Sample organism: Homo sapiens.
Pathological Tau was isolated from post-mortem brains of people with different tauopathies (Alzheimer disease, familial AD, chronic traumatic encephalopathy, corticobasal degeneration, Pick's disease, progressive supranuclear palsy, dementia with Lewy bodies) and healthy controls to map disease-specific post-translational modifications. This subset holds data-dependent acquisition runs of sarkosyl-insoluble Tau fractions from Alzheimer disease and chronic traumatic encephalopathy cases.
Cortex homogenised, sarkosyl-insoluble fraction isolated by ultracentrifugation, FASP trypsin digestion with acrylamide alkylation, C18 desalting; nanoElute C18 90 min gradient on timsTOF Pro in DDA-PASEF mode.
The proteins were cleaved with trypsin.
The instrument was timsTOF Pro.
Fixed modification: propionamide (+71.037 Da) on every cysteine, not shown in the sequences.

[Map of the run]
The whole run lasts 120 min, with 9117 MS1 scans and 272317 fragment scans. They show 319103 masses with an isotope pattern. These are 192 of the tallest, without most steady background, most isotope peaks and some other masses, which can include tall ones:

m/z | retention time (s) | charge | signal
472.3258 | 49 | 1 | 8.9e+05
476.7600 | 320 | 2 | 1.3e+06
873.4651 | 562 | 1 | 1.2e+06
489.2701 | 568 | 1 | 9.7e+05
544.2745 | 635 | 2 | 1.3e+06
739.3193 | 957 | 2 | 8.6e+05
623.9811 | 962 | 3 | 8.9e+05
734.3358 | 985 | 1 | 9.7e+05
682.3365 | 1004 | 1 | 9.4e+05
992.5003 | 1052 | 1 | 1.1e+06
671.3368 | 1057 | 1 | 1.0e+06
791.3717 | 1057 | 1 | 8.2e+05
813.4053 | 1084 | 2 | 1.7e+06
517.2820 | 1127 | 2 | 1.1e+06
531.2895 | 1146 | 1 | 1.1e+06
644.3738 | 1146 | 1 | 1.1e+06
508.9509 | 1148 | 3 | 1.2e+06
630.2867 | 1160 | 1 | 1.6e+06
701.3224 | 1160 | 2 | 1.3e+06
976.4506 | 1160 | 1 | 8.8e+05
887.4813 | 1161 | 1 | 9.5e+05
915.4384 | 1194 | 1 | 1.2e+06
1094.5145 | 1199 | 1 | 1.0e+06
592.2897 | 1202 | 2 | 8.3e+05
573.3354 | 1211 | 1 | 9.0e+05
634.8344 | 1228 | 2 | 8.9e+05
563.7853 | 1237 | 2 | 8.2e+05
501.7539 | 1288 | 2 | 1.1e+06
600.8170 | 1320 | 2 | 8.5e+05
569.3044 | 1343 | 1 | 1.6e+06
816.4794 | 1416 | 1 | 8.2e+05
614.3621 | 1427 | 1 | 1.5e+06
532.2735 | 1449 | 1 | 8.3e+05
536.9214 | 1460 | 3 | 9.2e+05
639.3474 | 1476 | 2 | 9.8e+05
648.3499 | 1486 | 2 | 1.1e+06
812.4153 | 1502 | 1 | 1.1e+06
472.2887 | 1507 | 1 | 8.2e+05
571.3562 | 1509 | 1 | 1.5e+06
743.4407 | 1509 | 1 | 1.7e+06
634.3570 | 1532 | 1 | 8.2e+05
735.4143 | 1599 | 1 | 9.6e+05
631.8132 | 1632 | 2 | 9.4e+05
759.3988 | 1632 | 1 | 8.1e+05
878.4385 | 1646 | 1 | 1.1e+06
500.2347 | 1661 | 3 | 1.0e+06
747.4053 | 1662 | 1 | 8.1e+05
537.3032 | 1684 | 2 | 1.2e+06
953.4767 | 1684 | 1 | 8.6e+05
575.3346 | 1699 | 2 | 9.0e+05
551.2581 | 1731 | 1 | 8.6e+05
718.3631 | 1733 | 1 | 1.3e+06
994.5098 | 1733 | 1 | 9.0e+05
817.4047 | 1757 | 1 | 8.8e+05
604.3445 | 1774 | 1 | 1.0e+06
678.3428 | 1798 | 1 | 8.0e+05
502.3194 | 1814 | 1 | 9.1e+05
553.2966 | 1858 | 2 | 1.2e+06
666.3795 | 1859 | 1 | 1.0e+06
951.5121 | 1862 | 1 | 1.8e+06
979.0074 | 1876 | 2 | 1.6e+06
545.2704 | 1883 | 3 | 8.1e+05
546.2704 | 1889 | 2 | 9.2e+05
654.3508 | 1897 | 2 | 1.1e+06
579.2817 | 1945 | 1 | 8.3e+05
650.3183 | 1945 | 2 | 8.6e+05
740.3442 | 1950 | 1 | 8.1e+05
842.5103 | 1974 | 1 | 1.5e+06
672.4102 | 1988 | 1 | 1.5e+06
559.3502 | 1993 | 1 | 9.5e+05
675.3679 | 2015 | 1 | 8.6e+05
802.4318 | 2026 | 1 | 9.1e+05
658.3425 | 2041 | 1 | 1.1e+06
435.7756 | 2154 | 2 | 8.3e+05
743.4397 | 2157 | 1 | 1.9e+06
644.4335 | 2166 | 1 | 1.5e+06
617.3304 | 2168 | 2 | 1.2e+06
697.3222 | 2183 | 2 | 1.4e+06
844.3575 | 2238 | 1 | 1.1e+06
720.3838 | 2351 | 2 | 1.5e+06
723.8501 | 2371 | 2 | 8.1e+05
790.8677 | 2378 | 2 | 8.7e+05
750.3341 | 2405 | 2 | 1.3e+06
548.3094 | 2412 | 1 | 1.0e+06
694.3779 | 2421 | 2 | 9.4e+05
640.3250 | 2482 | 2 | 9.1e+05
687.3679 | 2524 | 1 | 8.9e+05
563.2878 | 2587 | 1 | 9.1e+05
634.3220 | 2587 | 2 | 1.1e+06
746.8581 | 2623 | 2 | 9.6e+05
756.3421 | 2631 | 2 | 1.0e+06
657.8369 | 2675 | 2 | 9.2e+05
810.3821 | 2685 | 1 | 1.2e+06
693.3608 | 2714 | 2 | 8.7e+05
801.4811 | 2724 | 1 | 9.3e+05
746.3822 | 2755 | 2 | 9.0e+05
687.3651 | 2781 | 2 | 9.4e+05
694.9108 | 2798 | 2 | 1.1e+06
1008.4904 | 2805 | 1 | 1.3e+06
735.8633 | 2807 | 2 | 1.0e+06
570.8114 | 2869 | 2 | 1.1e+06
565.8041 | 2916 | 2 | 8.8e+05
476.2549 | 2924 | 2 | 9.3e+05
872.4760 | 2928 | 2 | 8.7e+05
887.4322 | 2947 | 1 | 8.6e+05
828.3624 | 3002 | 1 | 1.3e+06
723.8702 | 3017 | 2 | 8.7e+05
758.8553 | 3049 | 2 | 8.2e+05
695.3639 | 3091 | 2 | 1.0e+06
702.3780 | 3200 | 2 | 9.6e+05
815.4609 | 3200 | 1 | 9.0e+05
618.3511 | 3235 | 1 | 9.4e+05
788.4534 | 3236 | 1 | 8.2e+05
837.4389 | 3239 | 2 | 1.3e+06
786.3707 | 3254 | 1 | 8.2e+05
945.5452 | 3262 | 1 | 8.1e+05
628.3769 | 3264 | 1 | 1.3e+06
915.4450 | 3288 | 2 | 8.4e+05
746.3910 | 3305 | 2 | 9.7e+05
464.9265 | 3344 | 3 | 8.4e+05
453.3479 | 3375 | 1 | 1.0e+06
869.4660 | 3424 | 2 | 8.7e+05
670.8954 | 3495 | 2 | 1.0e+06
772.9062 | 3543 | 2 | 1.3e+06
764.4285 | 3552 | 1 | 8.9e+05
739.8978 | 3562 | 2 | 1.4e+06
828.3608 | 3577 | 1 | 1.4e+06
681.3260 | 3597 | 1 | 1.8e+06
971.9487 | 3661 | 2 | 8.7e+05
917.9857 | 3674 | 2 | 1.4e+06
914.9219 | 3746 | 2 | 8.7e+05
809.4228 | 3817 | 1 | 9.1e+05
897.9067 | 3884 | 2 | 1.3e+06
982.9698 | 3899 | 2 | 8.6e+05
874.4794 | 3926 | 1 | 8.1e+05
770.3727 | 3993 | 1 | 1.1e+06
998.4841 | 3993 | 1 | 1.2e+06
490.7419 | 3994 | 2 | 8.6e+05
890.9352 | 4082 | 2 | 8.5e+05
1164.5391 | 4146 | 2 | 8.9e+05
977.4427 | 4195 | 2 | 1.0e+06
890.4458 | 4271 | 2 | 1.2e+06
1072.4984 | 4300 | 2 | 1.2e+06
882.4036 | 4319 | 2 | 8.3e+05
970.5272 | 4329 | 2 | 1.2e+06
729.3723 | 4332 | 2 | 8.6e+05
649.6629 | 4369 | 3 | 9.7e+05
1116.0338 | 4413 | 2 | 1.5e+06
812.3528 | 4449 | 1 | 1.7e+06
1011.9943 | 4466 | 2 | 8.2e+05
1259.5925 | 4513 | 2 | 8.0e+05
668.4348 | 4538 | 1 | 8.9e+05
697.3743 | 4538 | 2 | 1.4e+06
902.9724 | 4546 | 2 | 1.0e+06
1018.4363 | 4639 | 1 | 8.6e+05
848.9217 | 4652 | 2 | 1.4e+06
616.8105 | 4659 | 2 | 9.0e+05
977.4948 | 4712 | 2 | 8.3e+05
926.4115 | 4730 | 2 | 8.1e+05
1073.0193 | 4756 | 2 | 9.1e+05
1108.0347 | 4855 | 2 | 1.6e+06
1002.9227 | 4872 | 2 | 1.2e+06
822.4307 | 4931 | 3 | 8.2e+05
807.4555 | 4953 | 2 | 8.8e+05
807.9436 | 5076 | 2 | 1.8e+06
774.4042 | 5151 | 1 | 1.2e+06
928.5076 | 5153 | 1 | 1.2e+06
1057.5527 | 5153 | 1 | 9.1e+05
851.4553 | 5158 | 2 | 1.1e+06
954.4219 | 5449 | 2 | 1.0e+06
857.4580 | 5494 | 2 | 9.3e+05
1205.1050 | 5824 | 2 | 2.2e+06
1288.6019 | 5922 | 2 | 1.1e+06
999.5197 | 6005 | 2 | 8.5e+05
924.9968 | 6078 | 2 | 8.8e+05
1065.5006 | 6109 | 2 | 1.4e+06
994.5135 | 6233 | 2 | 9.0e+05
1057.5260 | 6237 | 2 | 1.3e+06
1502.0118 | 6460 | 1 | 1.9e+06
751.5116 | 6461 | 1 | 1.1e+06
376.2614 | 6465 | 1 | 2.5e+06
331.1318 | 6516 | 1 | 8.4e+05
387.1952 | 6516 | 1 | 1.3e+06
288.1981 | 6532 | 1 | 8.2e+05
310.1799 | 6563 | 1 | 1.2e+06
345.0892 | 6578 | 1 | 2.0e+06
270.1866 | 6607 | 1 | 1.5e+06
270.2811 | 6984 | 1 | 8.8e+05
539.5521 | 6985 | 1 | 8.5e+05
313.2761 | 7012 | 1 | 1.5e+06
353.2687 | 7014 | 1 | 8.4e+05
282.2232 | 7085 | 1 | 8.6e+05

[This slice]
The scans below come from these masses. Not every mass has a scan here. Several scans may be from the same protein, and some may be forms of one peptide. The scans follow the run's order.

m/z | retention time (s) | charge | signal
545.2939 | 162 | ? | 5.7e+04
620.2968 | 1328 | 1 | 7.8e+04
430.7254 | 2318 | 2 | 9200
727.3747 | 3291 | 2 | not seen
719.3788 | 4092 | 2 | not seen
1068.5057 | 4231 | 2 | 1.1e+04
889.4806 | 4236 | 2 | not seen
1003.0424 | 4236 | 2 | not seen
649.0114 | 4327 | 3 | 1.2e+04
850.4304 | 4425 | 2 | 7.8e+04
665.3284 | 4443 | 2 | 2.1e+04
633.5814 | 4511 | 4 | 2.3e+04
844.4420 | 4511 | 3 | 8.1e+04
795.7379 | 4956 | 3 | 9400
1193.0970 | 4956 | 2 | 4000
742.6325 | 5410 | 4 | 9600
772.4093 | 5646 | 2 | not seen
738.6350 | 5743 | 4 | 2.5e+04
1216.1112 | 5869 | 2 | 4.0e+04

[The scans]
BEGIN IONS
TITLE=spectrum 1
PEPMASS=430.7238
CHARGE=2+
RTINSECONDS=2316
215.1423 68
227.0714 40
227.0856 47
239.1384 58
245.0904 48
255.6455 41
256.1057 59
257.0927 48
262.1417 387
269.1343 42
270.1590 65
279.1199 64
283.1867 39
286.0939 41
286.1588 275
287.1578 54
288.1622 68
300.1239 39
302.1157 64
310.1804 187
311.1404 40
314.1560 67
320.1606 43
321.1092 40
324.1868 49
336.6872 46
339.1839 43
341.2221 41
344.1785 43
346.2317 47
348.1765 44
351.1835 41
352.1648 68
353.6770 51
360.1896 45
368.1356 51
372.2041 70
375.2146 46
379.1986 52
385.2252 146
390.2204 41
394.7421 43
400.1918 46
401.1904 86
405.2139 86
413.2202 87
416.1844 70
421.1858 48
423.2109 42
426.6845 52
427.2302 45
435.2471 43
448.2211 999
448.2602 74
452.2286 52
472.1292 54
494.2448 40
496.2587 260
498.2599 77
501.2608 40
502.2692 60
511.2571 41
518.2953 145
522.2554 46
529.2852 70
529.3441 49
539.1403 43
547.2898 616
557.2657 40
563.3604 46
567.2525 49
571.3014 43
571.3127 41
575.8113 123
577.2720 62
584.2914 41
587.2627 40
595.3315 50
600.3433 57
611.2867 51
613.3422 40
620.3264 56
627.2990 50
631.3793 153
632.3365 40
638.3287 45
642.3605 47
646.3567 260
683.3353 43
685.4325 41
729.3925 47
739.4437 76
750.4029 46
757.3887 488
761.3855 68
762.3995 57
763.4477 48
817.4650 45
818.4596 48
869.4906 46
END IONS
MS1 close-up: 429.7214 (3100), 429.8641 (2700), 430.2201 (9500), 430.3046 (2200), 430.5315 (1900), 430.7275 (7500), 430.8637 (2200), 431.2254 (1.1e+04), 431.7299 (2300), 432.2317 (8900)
Assignment: MT(-h2o)VVWDK - 0.90
From: Dihydropyrimidinase-related protein 1 (CRMP1, Q14194)
Interpreted peaks: y2 +DK at 262.1417, y3 +W at 448.2211, y4 +V at 547.2898, y5 +V at 646.3567, y6 +T(-h2o) at 729.3925, b3 +MT(-h2o)V at 314.1560, b4 +V at 413.2202, y4-H2O at 529.2852, a3 at 286.1588, a4 at 385.2252

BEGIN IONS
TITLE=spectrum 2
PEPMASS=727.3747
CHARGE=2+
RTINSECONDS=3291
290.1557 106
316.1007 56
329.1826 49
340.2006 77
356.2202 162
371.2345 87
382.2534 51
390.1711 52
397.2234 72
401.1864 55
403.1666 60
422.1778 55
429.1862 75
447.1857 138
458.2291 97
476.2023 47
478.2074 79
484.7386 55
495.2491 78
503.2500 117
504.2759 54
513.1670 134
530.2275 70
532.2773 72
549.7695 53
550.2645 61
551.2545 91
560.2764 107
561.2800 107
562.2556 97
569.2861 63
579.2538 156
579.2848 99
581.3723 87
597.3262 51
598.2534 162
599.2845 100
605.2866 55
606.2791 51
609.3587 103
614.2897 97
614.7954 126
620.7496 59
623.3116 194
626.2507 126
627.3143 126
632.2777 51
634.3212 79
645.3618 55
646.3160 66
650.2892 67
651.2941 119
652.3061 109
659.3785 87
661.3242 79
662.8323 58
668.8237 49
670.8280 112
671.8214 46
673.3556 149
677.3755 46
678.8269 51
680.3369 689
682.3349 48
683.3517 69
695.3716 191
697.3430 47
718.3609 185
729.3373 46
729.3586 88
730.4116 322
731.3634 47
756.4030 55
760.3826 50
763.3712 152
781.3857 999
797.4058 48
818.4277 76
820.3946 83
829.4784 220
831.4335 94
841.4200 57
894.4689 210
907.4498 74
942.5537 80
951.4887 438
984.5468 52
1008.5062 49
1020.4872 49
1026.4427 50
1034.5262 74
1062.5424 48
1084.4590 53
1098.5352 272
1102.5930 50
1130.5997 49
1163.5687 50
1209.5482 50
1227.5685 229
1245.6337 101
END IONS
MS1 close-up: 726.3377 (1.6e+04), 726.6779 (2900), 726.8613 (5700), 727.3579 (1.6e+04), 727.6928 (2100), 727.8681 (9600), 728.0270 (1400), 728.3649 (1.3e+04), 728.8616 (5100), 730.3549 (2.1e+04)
Assignment: ILEM(ox)GITGPEGHAL - 0.99
From: Dihydropyrimidinase-related protein 1 (CRMP1, Q14194)
Interpreted peaks: y3 +HAL at 340.2006, y4 +G at 397.2234, y6 +PE at 623.3116, y7 +G at 680.3369, y8 +T at 781.3857, y9 +I at 894.4689, y10 +G at 951.4887, y11 +M(ox) at 1098.5352, y11++ at 549.7695, y12 +E at 1227.5685, y12++ at 614.2897, y13++ +L at 670.8280, b3 +ILE at 356.2202, b4 +M(ox) at 503.2500, b5 +G at 560.2764, b6 +I at 673.3556, b8 +TG at 831.4335, y8-H2O at 763.3712, y11-CH4SO at 1034.5262, y12-CH4SO at 1163.5687, y12-H2O at 1209.5482, y12-H2O++ at 605.2866, b6-CH4SO at 609.3587, b7-H2O at 756.4030, a5 at 532.2773, a6 at 645.3618, precursor-CH4SO++ at 695.3716, precursor-H2O++ at 718.3609, internal GITG at 329.1826, internal LEM(ox) at 390.1711, y12++ isotope at 614.7954

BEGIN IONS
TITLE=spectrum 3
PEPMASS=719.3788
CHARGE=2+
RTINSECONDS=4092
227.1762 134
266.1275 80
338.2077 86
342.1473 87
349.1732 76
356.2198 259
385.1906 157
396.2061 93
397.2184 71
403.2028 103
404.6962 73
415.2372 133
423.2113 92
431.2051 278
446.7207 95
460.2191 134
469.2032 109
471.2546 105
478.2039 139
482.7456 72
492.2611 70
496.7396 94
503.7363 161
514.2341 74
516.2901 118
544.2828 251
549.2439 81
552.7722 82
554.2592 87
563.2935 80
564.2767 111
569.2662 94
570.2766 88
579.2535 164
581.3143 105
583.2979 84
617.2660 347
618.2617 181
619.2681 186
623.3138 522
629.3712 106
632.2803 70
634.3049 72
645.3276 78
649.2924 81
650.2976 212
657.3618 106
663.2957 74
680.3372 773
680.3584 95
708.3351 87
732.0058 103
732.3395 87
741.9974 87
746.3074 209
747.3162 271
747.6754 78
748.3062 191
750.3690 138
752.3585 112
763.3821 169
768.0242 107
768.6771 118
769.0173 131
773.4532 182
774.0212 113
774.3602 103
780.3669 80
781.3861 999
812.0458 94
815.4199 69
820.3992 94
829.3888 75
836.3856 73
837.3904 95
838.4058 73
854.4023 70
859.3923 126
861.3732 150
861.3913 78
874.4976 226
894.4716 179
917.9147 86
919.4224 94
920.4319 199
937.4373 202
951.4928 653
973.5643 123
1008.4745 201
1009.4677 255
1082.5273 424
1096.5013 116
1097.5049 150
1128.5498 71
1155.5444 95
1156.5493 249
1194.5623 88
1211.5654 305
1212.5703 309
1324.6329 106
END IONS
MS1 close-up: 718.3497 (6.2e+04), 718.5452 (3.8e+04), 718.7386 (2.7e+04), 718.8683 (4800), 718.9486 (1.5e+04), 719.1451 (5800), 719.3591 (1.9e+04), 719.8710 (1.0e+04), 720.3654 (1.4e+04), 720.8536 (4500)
Relative to scan 2, this peptide measures about 15.99 Da lighter. Shared peaks include that scan's b3, y4, y6, y7, y8, y9 and y10. Moved by the same mass: that scan's b5 to 544.2828, b6 to 657.3618, y11 to 1082.5273, y12 to 1211.5654.
Assignment: ILEMGITGPEGHAL - 0.99
From: Dihydropyrimidinase-related protein 1 (CRMP1, Q14194)
Interpreted peaks: y4 at 397.2184, y6 +PE at 623.3138, y7 +G at 680.3372, y8 +T at 781.3861, y9 +I at 894.4716, y10 +G at 951.4928, y11 +M at 1082.5273, y12 +E at 1211.5654, y13 +L at 1324.6329, b2 +IL at 227.1762, b3 +E at 356.2198, b5 +MG at 544.2828, b6 +I at 657.3618, b8 +TG at 815.4199, y8-H2O at 763.3821, b3-H2O at 338.2077, a6 at 629.3712, internal MGIT at 403.2028, y12 isotope at 1212.5703

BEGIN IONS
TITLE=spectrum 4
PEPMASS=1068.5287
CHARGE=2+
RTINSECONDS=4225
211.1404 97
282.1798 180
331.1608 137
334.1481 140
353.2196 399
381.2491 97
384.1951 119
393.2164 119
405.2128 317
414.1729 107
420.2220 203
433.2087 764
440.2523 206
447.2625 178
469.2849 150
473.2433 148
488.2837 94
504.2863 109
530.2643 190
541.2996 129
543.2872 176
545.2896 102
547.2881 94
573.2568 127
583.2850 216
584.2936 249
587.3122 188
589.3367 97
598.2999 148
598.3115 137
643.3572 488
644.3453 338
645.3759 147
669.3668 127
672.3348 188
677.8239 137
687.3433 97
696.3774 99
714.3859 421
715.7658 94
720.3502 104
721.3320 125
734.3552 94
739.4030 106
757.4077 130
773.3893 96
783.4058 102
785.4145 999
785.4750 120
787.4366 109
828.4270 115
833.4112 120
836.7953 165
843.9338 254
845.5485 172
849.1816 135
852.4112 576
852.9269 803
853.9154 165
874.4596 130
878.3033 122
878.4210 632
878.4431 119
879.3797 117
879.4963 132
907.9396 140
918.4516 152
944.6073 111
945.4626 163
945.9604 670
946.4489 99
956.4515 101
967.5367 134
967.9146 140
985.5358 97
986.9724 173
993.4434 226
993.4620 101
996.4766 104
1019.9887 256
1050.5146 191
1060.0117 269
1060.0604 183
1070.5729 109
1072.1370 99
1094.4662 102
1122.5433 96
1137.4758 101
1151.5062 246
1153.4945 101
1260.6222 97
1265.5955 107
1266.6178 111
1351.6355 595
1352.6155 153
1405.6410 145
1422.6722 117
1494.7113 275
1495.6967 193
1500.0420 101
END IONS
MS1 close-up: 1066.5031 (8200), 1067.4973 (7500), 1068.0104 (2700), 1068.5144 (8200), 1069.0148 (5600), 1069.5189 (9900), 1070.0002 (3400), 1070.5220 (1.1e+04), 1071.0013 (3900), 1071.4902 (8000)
Assignment: VFGEPIAASLGTDGTHYWSK - 0.99
From: Dihydropyrimidinase-related protein 1 (CRMP1, Q14194)
Interpreted peaks: y3 +WSK at 420.2220, y4 +Y at 583.2850, y5 +H at 720.3502, y7 +GT at 878.4210, y8 +D at 993.4434, y10 +GT at 1151.5062, y12 +SL at 1351.6355, y13 +A at 1422.6722, y16++ +PIA at 852.4112, y18++ +GE at 945.4626, b4 at 433.2087, b5 +P at 530.2643, b6 +I at 643.3572, b7 +A at 714.3859, b8 +A at 785.4145, b10 +SL at 985.5358, y13-NH3 at 1405.6410, y17-H2O++ at 907.9396, b7-H2O at 696.3774, b10-H2O at 967.5367, a4 at 405.2128, precursor-NH3++ at 1060.0117, internal PIA at 282.1798, internal PIAA at 353.2196, internal PIAAS at 440.2523

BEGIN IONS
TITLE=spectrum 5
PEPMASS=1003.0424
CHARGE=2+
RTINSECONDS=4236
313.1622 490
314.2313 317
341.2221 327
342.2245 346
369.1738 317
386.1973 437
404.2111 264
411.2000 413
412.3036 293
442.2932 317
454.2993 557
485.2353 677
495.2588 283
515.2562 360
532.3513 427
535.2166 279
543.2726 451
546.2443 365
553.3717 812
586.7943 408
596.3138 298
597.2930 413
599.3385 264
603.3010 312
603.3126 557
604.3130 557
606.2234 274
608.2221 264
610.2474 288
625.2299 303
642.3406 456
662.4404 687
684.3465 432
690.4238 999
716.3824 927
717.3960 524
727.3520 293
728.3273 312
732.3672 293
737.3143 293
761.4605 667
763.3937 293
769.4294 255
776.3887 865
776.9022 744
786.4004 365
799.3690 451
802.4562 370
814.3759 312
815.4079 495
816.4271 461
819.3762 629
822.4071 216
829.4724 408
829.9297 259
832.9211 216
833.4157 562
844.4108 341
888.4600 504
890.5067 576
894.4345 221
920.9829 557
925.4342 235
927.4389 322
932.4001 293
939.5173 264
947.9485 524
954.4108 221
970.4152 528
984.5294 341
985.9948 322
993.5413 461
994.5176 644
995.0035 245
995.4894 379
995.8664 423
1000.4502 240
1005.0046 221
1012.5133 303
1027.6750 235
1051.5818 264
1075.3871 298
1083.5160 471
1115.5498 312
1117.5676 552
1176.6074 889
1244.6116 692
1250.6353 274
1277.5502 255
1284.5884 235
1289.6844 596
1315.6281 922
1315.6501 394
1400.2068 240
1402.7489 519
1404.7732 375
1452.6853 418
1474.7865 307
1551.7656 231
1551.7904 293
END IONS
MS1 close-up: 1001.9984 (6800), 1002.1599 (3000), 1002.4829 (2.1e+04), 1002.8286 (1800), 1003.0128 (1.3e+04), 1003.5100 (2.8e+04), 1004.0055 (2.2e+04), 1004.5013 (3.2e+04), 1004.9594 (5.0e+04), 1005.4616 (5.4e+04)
Assignment: GAVILVHAENGDLIAQEQK - 0.99
From: Dihydropyrimidinase-related protein 1 (CRMP1, Q14194)
Interpreted peaks: y3 +EQK at 404.2111, y5 +AQ at 603.3126, y6 +I at 716.3824, y7 +L at 829.4724, y10 +NGD at 1115.5498, y11 +E at 1244.6116, y12 +A at 1315.6501, y13 +H at 1452.6853, y14 +V at 1551.7656, y14++ at 776.3887, y15++ +L at 832.9211, b4 at 341.2221, b5 +L at 454.2993, b6 +V at 553.3717, b7 +H at 690.4238, b8 +A at 761.4605, b9 +E at 890.5067, b12 +NGD at 1176.6074, b13 +L at 1289.6844, b14 +I at 1402.7489, y3-H2O at 386.1973, y4-NH3 at 515.2562, b18-H2O++ at 920.9829, precursor-NH3++ at 994.5176

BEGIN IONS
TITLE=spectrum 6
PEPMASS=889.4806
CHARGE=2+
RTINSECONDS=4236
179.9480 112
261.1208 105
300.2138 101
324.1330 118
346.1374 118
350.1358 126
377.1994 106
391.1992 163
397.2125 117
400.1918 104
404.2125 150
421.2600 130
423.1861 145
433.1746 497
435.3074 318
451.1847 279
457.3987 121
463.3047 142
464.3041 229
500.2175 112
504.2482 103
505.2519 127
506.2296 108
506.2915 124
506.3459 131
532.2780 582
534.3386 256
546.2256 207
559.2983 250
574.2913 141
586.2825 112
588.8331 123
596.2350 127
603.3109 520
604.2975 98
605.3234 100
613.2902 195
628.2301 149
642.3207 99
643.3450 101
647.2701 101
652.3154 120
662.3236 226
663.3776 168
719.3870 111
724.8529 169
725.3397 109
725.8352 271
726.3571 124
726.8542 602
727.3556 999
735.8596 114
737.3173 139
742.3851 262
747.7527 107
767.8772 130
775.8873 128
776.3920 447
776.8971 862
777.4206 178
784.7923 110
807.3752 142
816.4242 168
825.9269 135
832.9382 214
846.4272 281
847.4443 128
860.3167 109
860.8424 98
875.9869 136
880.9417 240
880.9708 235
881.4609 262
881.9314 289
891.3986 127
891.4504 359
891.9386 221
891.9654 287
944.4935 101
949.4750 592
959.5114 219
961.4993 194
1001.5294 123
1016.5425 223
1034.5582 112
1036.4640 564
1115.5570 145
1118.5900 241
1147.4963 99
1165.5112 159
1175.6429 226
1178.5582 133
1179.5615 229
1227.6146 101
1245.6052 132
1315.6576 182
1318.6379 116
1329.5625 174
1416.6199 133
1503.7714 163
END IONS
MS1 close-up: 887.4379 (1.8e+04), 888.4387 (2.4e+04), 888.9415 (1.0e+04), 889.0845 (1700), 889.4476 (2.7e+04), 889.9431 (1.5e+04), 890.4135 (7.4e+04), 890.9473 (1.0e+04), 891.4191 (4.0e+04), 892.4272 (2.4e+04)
Relative to scan 5, this peptide measures about 227.12 Da lighter. Recurring here: that scan's y3, y5, y10, y12, y14++ and y15++. Shifted by that mass: that scan's b7 to 463.3047 (b4 here), b8 to 534.3386 (b5 here), b9 to 663.3776 (b6 here), b12 to 949.4750 (b9 here), b14 to 1175.6429 (b11 here).
Assignment: ILVHAENGDLIAQEQK - 0.99
From: Dihydropyrimidinase-related protein 1 (CRMP1, Q14194)
Interpreted peaks: y3 +EQK at 404.2125, y4 +Q at 532.2780, y5 +A at 603.3109, y8 +DLI at 944.4935, y9 +G at 1001.5294, y10 +N at 1115.5570, y12 +AE at 1315.6576, y13++ +H at 726.8542, y14++ +V at 776.3920, y15++ +L at 832.9382, b4 at 463.3047, b5 +A at 534.3386, b6 +E at 663.3776, b7 +N at 777.4206, b9 +GD at 949.4750, b11 +LI at 1175.6429, b14 +AQE at 1503.7714, b15++ +Q at 816.4242, y5-NH3 at 586.2825, y14-NH3++ at 767.8772, a4 at 435.3074, a5 at 506.3459, precursor-NH3++ at 880.9708, y13++ isotope at 727.3556

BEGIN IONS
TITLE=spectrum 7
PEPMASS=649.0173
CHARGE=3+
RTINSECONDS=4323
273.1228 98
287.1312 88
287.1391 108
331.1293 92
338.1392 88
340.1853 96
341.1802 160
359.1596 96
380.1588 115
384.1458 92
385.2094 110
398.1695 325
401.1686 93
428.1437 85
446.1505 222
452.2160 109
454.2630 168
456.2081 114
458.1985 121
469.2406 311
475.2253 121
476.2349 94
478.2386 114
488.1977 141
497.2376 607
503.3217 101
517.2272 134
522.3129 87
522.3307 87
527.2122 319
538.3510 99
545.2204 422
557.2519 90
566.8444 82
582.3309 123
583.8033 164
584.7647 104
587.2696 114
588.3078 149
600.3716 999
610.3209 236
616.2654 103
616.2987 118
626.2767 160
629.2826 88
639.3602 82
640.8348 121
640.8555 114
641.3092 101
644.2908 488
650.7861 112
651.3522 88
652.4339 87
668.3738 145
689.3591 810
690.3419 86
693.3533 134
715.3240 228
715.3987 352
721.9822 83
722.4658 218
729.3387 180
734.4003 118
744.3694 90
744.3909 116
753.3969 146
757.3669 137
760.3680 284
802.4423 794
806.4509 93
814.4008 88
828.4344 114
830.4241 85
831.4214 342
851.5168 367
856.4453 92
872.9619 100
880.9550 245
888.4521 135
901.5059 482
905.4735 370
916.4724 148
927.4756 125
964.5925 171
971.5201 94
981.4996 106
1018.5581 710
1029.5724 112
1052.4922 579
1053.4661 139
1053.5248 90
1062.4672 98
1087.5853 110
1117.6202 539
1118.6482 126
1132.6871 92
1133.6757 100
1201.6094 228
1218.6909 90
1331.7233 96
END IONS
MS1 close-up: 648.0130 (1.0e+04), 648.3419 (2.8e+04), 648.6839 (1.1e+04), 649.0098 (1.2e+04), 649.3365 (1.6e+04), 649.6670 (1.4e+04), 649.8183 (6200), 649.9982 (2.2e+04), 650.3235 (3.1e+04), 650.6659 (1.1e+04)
Assignment: IAVGSDADVVIW(kyn)DPDKLK - 0.90
From: Dihydropyrimidinase-related protein 1 (CRMP1, Q14194)
Interpreted peaks: y4 at 503.3217, y5 +P at 600.3716, y6 +D at 715.3987, y7 +W(kyn) at 905.4735, y8 +I at 1018.5581, y9 +V at 1117.6202, y11 +DV at 1331.7233, y15++ at 831.4214, y16++ +V at 880.9550, y17++ +A at 916.4724, b8 at 729.3387, b10 +VV at 927.4756, y7-NH3 at 888.4521, internal PDK at 341.1802, internal ADVV at 385.2094, internal DADV at 401.1686, internal PDKL at 454.2630, internal DPDK at 456.2081

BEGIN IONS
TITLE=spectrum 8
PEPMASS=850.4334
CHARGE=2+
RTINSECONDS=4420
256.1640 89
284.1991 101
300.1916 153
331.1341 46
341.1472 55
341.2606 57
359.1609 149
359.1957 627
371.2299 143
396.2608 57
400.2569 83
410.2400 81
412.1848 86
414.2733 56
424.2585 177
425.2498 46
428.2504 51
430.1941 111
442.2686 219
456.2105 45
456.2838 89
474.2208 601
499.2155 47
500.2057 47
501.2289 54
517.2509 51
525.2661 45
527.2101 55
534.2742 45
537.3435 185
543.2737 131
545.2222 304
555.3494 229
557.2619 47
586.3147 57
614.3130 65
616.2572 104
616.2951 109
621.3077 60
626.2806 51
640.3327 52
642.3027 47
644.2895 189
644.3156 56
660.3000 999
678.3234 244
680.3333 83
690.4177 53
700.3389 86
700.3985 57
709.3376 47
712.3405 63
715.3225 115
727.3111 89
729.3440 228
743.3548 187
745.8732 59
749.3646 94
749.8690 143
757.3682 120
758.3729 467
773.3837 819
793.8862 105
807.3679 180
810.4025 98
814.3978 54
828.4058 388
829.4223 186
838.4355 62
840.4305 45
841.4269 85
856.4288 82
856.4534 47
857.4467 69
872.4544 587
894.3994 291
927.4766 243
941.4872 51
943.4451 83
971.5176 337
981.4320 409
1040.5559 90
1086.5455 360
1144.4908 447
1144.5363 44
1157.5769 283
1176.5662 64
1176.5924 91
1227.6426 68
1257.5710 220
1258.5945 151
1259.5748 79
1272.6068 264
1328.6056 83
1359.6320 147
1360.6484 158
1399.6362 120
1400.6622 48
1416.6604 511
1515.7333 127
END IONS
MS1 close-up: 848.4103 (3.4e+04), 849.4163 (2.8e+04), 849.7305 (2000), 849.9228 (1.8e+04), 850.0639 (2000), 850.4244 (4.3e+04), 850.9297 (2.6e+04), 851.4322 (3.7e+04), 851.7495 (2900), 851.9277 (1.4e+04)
Relative to scan 7, this peptide measures about 245.18 Da lighter. Recurring here: that scan's b8 and b10. Shifted by that mass, divided by the ion's charge: that scan's y7 to 660.3000 (y5 here), y8 to 773.3837 (y6 here), y9 to 872.4544 (y7 here), y11 to 1086.5455 (y9 here), y16++ to 758.3729 (y14++ here).
Assignment: IAVGSDADVVIWDPDK - 0.99
From: Dihydropyrimidinase-related protein 1 (CRMP1, Q14194)
Interpreted peaks: y3 +PDK at 359.1957, y4 +D at 474.2208, y5 +W at 660.3000, y6 +I at 773.3837, y7 +V at 872.4544, y8 +V at 971.5176, y9 +D at 1086.5455, y10 +A at 1157.5769, y11 +D at 1272.6068, y12 +S at 1359.6320, y12++ at 680.3333, y13 +G at 1416.6604, y14 +V at 1515.7333, y14++ at 758.3729, y15++ +A at 793.8862, b3 +IAV at 284.1991, b5 +GS at 428.2504, b6 +D at 543.2737, b7 +A at 614.3130, b8 +D at 729.3440, b9 +V at 828.4058, b10 +V at 927.4766, b11 +I at 1040.5559, y4-H2O at 456.2105, y13-NH3 at 1399.6362, y14-H2O++ at 749.3646, y14-NH3++ at 749.8690, b5-H2O at 410.2400, b6-H2O at 525.2661, b9-H2O at 810.4025, a5 at 400.2569, a7 at 586.3147, precursor-H2O++ at 841.4269
Likely interfering peptide: SVLAALYSSEGSVMER/2 at m/z 849.92, with b3 at 300.1916, b4 at 371.2299, b5 at 442.2686, b6 at 555.3494, y6 at 678.3234, y7 at 807.3679, y8 at 894.3994, y9 at 981.4320, y10 at 1144.4908, y11 at 1257.5710, y12 at 1328.6056

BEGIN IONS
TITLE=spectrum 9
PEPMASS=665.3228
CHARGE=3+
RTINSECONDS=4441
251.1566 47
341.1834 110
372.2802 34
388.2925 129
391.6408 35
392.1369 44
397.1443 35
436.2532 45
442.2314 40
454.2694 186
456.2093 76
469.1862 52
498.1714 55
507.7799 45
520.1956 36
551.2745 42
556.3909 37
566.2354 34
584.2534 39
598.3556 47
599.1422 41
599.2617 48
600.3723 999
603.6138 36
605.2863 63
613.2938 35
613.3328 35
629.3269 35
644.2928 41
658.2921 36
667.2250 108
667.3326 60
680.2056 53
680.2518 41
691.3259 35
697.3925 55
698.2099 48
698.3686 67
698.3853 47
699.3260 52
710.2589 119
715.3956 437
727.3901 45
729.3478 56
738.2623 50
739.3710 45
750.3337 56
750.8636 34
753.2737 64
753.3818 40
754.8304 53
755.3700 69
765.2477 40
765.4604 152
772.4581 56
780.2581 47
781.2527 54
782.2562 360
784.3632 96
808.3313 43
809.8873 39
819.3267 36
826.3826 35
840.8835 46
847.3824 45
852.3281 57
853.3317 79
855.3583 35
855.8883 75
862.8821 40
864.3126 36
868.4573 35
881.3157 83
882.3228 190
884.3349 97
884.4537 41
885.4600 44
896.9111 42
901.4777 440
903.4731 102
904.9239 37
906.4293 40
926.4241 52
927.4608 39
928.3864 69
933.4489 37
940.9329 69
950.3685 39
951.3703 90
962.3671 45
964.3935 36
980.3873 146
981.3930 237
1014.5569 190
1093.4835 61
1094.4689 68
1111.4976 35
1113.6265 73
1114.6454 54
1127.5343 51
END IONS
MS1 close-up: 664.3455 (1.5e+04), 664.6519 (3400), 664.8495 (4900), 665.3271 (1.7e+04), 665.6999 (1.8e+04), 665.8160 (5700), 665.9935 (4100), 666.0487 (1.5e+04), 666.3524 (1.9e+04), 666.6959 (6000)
Against scan 7, the neutral mass is about 48.92 Da heavier. Recurring here: scan 7's y5 and y6. Shifted by that mass, divided by the ion's charge: scan 7's y15++ to 855.8883, y17++ to 940.9329.
Assignment: IAVGSDADVVIWDPDKLK with an iron(III) ion in place of three protons (+52.911 Da) (unlocalised) - 0.90
From: Dihydropyrimidinase-related protein 1 (CRMP1, Q14194)
Interpreted peaks: y3 +KLK at 388.2925, y5 +PD at 600.3723, y6 +D at 715.3956, y7 +W at 901.4777, y8 +I at 1014.5569, y8++ at 507.7799, y9 +V at 1113.6265, y15++ at 855.8883, y17++ +AV at 940.9329, b7 at 667.2250, b8 +D at 782.2562, b9 +V at 881.3157, b10 +V at 980.3873, b11 +I at 1093.4835, y6-H2O at 697.3925, y6-NH3 at 698.3686, y7-NH3 at 884.4537, y7-H2O++ at 442.2314, y15-NH3++ at 847.3824, y16-NH3++ at 896.9111, b10-H2O at 962.3671, internal PDK at 341.1834, internal DPDK at 456.2093, y7-NH3 isotope at 885.4600

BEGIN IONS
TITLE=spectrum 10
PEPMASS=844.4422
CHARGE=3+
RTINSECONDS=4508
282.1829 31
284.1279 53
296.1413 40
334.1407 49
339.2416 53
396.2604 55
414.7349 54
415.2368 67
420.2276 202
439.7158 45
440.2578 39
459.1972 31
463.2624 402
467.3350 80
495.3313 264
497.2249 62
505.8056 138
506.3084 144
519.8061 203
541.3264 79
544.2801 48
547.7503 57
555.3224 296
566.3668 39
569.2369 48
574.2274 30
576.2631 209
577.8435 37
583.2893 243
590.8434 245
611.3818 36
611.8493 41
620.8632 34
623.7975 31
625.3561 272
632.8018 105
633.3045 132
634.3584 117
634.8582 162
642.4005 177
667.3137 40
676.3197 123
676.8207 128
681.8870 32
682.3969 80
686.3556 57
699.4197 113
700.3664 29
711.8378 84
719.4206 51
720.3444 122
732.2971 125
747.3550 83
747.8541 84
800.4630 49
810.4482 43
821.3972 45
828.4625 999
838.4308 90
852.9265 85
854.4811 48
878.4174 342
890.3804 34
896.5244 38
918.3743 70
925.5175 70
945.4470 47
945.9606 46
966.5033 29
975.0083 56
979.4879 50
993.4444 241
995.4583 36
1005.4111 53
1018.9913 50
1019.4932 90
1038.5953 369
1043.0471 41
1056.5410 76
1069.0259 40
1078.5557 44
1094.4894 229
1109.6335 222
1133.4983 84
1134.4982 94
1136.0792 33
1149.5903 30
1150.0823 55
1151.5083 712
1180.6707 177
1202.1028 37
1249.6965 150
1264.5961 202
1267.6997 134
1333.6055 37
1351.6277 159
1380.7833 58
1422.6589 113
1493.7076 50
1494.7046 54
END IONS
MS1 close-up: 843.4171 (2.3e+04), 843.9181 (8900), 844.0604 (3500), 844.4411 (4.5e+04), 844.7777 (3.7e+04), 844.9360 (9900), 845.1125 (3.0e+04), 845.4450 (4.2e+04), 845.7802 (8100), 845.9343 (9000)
Against scan 4, this peptide measures about 395.26 Da heavier. Shared peaks include scan 4's y4, y5, y7, y8, y10, y12, y13 and y18++. Moved by the same mass: scan 4's b4 to 828.4625 (b8 here), b5 to 925.5175 (b9 here), b6 to 1038.5953 (b10 here), b7 to 1109.6335 (b11 here), b8 to 1180.6707 (b12 here).
Assignment: KGPLVFGEPIAASLGTDGTHYWSK - 0.99
From: Dihydropyrimidinase-related protein 1 (CRMP1, Q14194)
Interpreted peaks: y3 +WSK at 420.2276, y4 +Y at 583.2893, y5 +H at 720.3444, y6 +T at 821.3972, y7 +G at 878.4174, y7++ at 439.7158, y8 +D at 993.4444, y8++ at 497.2249, y9 +T at 1094.4894, y9++ at 547.7503, y10 +G at 1151.5083, y10++ at 576.2631, y11 +L at 1264.5961, y11++ at 632.8018, y12 +S at 1351.6277, y12++ at 676.3197, y13 +A at 1422.6589, y13++ at 711.8378, y14 +A at 1493.7076, y14++ at 747.3550, y18++ at 945.4470, y19++ +F at 1018.9913, y23++ at 1202.1028, b4 at 396.2604, b5 +V at 495.3313, b6 +F at 642.4005, b7 +G at 699.4197, b8 +E at 828.4625, b8++ at 414.7349, b9 +P at 925.5175, b9++ at 463.2624, b10 +I at 1038.5953, b10++ at 519.8061, b11 +A at 1109.6335, b11++ at 555.3224, b12 +A at 1180.6707, b12++ at 590.8434, b13 +S at 1267.6997, b13++ at 634.3584, b14 +L at 1380.7833, b15++ +G at 719.4206, b20++ at 975.0083, b21++ +Y at 1056.5410, b22++ +W at 1149.5903, y10-H2O at 1133.4983, y10-NH3 at 1134.4982, y11-H2O++ at 623.7975, y12-H2O at 1333.6055, y12-H2O++ at 667.3137, b7-NH3 at 682.3969, b8-H2O at 810.4482, b13-H2O at 1249.6965, b13-H2O++ at 625.3561, b14-H2O++ at 681.8870, b20-NH3++ at 966.5033, a5 at 467.3350, a8 at 800.4630, precursor-H2O+++ at 838.4308, internal PIA at 282.1829, internal FGE at 334.1407, internal GTHY at 459.1972, y11++ isotope at 633.3045, b13++ isotope at 634.8582, y12++ isotope at 676.8207, y14++ isotope at 747.8541, y19++ isotope at 1019.4932, b22++ isotope at 1150.0823, y14 isotope at 1494.7046

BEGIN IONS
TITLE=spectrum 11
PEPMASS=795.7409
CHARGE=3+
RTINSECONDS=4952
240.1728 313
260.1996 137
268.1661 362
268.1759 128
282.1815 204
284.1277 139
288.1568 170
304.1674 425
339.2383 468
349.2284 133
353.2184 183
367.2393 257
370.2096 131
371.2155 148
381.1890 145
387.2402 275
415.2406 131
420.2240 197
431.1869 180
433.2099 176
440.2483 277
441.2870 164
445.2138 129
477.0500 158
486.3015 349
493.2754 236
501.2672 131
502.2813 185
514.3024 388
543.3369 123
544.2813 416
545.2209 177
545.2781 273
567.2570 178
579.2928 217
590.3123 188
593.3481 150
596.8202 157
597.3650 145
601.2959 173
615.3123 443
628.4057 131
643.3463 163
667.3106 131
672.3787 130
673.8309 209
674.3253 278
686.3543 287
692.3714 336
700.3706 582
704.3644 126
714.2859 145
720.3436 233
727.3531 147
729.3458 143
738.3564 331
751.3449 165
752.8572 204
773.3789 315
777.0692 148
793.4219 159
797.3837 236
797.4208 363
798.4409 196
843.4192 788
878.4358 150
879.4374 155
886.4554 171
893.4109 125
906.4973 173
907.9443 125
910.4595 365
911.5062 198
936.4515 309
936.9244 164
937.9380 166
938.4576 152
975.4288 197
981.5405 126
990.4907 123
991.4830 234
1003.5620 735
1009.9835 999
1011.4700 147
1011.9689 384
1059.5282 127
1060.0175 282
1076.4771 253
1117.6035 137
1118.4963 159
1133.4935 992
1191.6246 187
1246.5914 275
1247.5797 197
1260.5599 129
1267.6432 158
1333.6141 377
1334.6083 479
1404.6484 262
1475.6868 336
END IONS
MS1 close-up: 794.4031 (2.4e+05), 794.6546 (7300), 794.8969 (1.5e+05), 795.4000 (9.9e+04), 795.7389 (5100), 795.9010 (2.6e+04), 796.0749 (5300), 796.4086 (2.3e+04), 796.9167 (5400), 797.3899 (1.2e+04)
Assignment: GPLVFGEPIAASLGTDGT(-h2o)HYWSK - 0.50; or GPLVFGEPIAASLGTD(-h2o)GTHYWSK - 0.30; or GPLVFGEPIAASLGT(-h2o)DGTHYWSK - 0.10
The peaks do not settle the modification site.
From: Dihydropyrimidinase-related protein 1 (CRMP1, Q14194)
Interpreted peaks under the best match: y3 +WSK at 420.2240, y5 +HY at 720.3436, y8 +DGT(-h2o) at 975.4288, y9 +T at 1076.4771, y10 +G at 1133.4935, y10++ at 567.2570, y11 +L at 1246.5914, y12 +S at 1333.6141, y12++ at 667.3106, y13 +A at 1404.6484, y14 +A at 1475.6868, y14++ at 738.3564, y16++ +PI at 843.4192, y17++ +E at 907.9443, y18++ +G at 936.4515, y19++ +F at 1009.9835, y20++ +V at 1059.5282, b3 +GPL at 268.1661, b4 +V at 367.2393, b5 +F at 514.3024, b7 +GE at 700.3706, b8 +P at 797.4208, b10 +IA at 981.5405, y14-H2O++ at 729.3458, b4-H2O at 349.2284, a3 at 240.1728, a4 at 339.2383, internal PIA at 282.1815, internal VFG at 304.1674, internal PIAA at 353.2184, internal VFGE at 433.2099, internal PIAAS at 440.2483, internal PLVFGE at 643.3463, y12 isotope at 1334.6083

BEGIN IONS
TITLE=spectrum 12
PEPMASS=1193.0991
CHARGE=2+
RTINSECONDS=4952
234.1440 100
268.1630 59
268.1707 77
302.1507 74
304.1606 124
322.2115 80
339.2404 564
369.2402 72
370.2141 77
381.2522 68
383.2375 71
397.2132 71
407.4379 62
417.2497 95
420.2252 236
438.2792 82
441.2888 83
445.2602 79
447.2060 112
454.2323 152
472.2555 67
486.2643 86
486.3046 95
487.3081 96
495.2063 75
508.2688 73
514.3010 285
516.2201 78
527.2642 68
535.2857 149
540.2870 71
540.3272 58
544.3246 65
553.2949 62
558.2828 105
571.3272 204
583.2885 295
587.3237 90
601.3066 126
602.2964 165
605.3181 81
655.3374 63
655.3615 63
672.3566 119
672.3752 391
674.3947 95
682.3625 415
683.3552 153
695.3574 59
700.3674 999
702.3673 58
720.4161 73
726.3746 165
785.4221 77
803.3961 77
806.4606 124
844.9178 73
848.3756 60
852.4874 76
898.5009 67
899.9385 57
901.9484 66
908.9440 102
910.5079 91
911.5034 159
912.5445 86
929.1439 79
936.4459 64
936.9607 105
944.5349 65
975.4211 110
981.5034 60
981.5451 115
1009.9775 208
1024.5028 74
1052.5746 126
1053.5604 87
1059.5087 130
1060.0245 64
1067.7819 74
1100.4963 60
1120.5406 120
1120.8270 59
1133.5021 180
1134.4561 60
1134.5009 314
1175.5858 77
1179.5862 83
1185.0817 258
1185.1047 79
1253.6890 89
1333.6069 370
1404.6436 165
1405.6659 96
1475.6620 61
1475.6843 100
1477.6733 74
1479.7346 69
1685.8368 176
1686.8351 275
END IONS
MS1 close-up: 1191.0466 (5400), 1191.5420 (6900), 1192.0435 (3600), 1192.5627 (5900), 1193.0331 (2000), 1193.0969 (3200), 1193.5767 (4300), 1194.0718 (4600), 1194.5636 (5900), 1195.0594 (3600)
Assignment: GPLVFGEPIAASLGTDGT(-h2o)HYWSK - 0.45; or GPLVFGEPIAASLGTD(-h2o)GTHYWSK - 0.30; or GPLVFGEPIAASLGT(-h2o)DGTHYWSK - 0.10
The peaks do not settle the modification site.
From: Dihydropyrimidinase-related protein 1 (CRMP1, Q14194)
Interpreted peaks under the best match: y2 +SK at 234.1440, y3 +W at 420.2252, y4 +Y at 583.2885, y6 +T(-h2o)H at 803.3961, y8 +DG at 975.4211, y10 +GT at 1133.5021, y12 +SL at 1333.6069, y13 +A at 1404.6436, y14 +A at 1475.6843, y16 +PI at 1685.8368, y18++ +GE at 936.4459, y19++ +F at 1009.9775, y20++ +V at 1059.5087, b3 +GPL at 268.1630, b5 +VF at 514.3010, b6 +G at 571.3272, b7 +E at 700.3674, b9 +PI at 910.5079, b10 +A at 981.5451, b11 +A at 1052.5746, b19++ at 901.9484, b7-H2O at 682.3625, a5 at 486.3046, internal LVFG at 417.2497, y16 isotope at 1686.8351

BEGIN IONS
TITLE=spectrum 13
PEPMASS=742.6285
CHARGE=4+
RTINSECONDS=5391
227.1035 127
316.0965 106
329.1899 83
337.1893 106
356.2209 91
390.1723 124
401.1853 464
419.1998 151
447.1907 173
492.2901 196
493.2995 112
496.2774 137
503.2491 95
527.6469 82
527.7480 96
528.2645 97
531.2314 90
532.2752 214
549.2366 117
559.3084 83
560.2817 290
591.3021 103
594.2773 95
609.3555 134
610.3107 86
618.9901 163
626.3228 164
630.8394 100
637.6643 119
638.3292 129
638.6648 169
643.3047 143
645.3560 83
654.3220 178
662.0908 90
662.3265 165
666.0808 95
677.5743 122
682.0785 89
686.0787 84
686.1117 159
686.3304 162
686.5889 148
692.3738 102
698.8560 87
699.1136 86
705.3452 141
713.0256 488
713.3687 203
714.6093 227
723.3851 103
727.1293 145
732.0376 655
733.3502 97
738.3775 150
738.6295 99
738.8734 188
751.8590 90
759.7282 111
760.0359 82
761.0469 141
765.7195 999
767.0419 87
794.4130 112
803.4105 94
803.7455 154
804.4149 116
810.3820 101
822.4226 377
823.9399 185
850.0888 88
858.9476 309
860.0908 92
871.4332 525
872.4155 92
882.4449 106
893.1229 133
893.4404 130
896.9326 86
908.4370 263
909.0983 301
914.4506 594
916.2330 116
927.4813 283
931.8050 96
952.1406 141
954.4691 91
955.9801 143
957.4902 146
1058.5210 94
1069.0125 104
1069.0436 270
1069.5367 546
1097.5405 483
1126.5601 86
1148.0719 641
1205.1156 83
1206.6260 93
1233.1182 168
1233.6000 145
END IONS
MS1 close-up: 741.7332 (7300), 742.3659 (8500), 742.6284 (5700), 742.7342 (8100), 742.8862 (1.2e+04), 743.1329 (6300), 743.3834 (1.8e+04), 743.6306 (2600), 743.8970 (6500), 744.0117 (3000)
Against scan 2, this peptide measures about 1513.75 Da heavier. Recurring here: scan 2's b3, b4 and b5.
Assignment: ILEM(ox)GITGPEGHALSRPEELEAEAVFR - 0.99
From: Dihydropyrimidinase-related protein 1 (CRMP1, Q14194)
Interpreted peaks: y4 at 492.2901, y6 +AE at 692.3738, y9++ +ELE at 532.2752, y12++ +RPE at 723.3851, y15++ +ALS at 858.9476, y16++ +H at 927.4813, y17++ +G at 955.9801, y17+++ at 637.6643, y19++ +PE at 1069.0436, y19+++ at 713.0256, y20++ +G at 1097.5405, y20+++ at 732.0376, y21++ +T at 1148.0719, y21+++ at 765.7195, y22+++ +I at 803.4105, y23++ +G at 1233.1182, y23+++ at 822.4226, y24+++ +M(ox) at 871.4332, y25+++ +E at 914.4506, y26+++ +L at 952.1406, b3 +ILE at 356.2209, b4 +M(ox) at 503.2491, b5 +G at 560.2817, b26+++ at 931.8050, b5-CH4SO at 496.2774, b12-H2O at 1233.6000, precursor-NH3++++ at 738.3775, internal PE at 227.1035, internal LEM(ox) at 390.1723, internal M(ox)GIT at 419.1998, internal LEM(ox)G at 447.1907, precursor-NH3++++ isotope at 738.6295, y22+++ isotope at 803.7455, y19++ isotope at 1069.5367

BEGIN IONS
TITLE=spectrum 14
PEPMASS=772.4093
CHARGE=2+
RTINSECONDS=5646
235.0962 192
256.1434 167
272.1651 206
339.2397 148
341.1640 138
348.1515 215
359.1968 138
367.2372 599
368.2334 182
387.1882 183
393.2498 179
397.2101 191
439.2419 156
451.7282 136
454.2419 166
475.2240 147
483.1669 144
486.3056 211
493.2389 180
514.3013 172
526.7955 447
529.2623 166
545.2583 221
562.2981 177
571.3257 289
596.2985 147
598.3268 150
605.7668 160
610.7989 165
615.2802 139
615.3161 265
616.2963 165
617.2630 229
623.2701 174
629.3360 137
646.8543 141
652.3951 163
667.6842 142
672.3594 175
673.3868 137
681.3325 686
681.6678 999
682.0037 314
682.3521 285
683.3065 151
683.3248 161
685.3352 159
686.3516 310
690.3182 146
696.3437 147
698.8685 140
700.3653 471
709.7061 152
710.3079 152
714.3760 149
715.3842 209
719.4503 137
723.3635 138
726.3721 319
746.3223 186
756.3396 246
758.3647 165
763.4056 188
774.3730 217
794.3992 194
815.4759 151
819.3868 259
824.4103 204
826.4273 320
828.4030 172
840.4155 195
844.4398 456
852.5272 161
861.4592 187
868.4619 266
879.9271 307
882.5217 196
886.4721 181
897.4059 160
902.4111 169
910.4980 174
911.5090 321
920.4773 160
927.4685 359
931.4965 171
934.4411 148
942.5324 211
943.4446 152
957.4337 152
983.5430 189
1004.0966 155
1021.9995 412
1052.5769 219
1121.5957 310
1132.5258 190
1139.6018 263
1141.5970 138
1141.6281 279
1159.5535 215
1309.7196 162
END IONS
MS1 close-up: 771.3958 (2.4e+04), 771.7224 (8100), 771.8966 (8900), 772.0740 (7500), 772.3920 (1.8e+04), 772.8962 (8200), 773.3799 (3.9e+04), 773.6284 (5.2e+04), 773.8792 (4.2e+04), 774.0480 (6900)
Assignment: GPLVFGEPIAASLGTD - 0.99
From: Dihydropyrimidinase-related protein 1 (CRMP1, Q14194)
Interpreted peaks: y2 +TD at 235.0962, y9 at 844.4398, b4 at 367.2372, b5 +F at 514.3013, b6 +G at 571.3257, b7 +E at 700.3653, b9 +PI at 910.4980, b11 +AA at 1052.5769, b12 +S at 1139.6018, b14 +LG at 1309.7196, y4-H2O at 387.1882, y6-H2O at 545.2583, y7-H2O at 616.2963, y9-H2O at 826.4273, y12-H2O at 1159.5535, b7-H2O at 682.3521, b12-H2O at 1121.5957, a4 at 339.2397, a5 at 486.3056, precursor-H2O++ at 763.4056, internal GEPI at 397.2101

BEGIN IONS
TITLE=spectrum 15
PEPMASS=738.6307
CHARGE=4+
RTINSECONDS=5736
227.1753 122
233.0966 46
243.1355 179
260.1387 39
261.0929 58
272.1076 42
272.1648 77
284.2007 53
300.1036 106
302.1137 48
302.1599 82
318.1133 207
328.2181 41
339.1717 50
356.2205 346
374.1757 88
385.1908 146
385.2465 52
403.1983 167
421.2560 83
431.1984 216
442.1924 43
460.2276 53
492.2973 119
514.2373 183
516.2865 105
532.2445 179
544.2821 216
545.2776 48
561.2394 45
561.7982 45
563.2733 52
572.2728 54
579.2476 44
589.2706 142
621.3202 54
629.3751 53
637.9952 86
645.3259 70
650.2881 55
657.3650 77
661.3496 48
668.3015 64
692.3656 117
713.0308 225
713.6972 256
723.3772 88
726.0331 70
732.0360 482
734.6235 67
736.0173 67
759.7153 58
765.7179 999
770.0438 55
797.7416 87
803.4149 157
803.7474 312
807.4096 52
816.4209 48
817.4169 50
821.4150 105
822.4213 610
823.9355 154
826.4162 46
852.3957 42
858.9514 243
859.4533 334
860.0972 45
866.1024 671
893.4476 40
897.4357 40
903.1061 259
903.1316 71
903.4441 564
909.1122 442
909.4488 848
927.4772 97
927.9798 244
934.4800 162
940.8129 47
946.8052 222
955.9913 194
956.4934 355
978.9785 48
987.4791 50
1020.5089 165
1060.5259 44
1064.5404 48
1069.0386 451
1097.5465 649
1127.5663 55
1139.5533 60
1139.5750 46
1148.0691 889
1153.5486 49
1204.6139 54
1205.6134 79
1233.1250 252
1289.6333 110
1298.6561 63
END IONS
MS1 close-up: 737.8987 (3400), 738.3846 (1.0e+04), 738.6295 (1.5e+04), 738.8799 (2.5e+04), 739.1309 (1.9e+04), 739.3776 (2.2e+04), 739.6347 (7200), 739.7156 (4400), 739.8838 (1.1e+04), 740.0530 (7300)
Compared with scan 13, the neutral mass is about 15.99 Da lighter. Recurring here: that scan's y19+++, y20++, y20+++, y21++, y21+++, y22+++, y23++ and y23+++. Moved by the same mass, divided by the ion's charge: that scan's b5 to 544.2821, y24+++ to 866.1024, y25+++ to 909.1122, y26+++ to 946.8052.
Assignment: ILEMGITGPEGHALSRPEELEAEAVFR - 0.99
From: Dihydropyrimidinase-related protein 1 (CRMP1, Q14194)
Interpreted peaks: y3 +VFR at 421.2560, y4 +A at 492.2973, y6 +AE at 692.3656, y7 +E at 821.4150, y11 at 1289.6333, y11++ at 645.3259, y12++ +R at 723.3772, y15++ +ALS at 858.9514, y16++ +H at 927.4772, y17++ +G at 955.9913, y18++ +E at 1020.5089, y19++ +P at 1069.0386, y19+++ at 713.0308, y20++ +G at 1097.5465, y20+++ at 732.0360, y21++ +T at 1148.0691, y21+++ at 765.7179, y22++ +I at 1204.6139, y22+++ at 803.4149, y23++ +G at 1233.1250, y23+++ at 822.4213, y24++ +M at 1298.6561, y24+++ at 866.1024, y25+++ +E at 909.1122, y26+++ +L at 946.8052, b2 +IL at 227.1753, b3 +E at 356.2205, b5 +MG at 544.2821, b6 +I at 657.3650, y19-NH3++ at 1060.5259, y21-NH3++ at 1139.5533, a3 at 328.2181, a5 at 516.2865, internal EM-CO at 233.0966, internal LE at 243.1355, internal EM at 261.0929, internal EMG-H2O at 300.1036, internal EMG at 318.1133, internal LEM at 374.1757, internal MGIT at 403.1983, internal LEMG at 431.1984, y22+++ isotope at 803.7474, y15++ isotope at 859.4533, y25+++ isotope at 909.4488, y17++ isotope at 956.4934

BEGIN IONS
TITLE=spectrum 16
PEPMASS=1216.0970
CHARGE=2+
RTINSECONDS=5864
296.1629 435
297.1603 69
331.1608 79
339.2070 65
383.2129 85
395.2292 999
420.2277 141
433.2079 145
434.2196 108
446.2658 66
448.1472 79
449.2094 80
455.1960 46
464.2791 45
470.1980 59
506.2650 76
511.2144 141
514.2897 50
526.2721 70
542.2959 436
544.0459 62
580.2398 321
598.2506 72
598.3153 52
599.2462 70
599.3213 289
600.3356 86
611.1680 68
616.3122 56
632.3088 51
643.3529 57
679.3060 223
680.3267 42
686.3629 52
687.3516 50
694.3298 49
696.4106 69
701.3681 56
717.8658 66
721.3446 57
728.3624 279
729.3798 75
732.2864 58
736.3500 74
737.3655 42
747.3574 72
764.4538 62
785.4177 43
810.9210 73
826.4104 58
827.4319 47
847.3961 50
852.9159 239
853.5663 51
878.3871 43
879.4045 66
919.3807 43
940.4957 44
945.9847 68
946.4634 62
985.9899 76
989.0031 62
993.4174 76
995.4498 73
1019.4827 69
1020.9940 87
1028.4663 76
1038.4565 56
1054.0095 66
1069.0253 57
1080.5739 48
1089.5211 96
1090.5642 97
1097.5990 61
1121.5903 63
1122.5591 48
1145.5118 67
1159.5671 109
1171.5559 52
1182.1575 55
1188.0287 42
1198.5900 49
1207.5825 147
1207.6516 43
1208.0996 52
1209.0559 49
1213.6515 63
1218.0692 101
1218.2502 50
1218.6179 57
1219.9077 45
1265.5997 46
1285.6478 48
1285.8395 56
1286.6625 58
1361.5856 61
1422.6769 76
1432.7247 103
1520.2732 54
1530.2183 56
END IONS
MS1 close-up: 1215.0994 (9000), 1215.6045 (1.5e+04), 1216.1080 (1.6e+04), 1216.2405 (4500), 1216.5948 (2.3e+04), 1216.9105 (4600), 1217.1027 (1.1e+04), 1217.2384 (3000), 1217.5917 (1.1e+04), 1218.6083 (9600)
Assignment: (fo)-GPLVFGEPIAASLGTDGTHYWSK - 0.40
From: Dihydropyrimidinase-related protein 1 (CRMP1, Q14194), if the peptide is right
Interpreted peaks: y3 +WSK at 420.2277, y13 at 1422.6769, y14++ +A at 747.3574, b3 +(fo)-GPL at 296.1629, b4 +V at 395.2292, b5 +F at 542.2959, b6 +G at 599.3213, b7 +E at 728.3624, b11 at 1080.5739, precursor-NH3++ at 1207.5825, internal VFGE at 433.2079

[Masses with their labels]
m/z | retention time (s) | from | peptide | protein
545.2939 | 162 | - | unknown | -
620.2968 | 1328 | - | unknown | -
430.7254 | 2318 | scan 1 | MT(-h2o)VVWDK | CRMP1
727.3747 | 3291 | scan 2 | ILEM(ox)GITGPEGHAL | CRMP1
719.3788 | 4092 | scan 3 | ILEMGITGPEGHAL | CRMP1
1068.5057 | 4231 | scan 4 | VFGEPIAASLGTDGTHYWSK | CRMP1
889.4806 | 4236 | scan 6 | ILVHAENGDLIAQEQK | CRMP1
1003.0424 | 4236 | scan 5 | GAVILVHAENGDLIAQEQK | CRMP1
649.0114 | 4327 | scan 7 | IAVGSDADVVIW(kyn)DPDKLK | CRMP1
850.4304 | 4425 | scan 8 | IAVGSDADVVIWDPDK | CRMP1
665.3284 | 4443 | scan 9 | IAVGSDADVVIWDPDKLK, carrying an iron(III) ion in place of three protons (+52.911 Da) at an undetermined site | CRMP1
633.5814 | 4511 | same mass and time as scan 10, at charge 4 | KGPLVFGEPIAASLGTDGTHYWSK | CRMP1
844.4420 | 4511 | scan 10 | KGPLVFGEPIAASLGTDGTHYWSK | CRMP1
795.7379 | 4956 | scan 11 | GPLVFGEPIAASLGTDGT(-h2o)HYWSK (site uncertain) | CRMP1
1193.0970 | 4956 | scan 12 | GPLVFGEPIAASLGTDGT(-h2o)HYWSK (site uncertain) | CRMP1
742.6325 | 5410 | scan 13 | ILEM(ox)GITGPEGHALSRPEELEAEAVFR | CRMP1
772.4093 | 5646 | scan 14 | GPLVFGEPIAASLGTD | CRMP1
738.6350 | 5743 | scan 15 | ILEMGITGPEGHALSRPEELEAEAVFR | CRMP1
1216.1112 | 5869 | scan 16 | (fo)-GPLVFGEPIAASLGTDGTHYWSK (only a guess) | CRMP1, if the peptide is right

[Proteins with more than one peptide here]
- Scans 1, 2, 3, 4, 5, 6, 7, 8, 9, 10, 11, 12, 13, 14 and 15: 11 peptides of Dihydropyrimidinase-related protein 1 (CRMP1, Q14194). These scans cover residues 192-210, 212-238, 270-293, 362-368 and 401-418 of its 572 residues. Scan 16 may belong here too.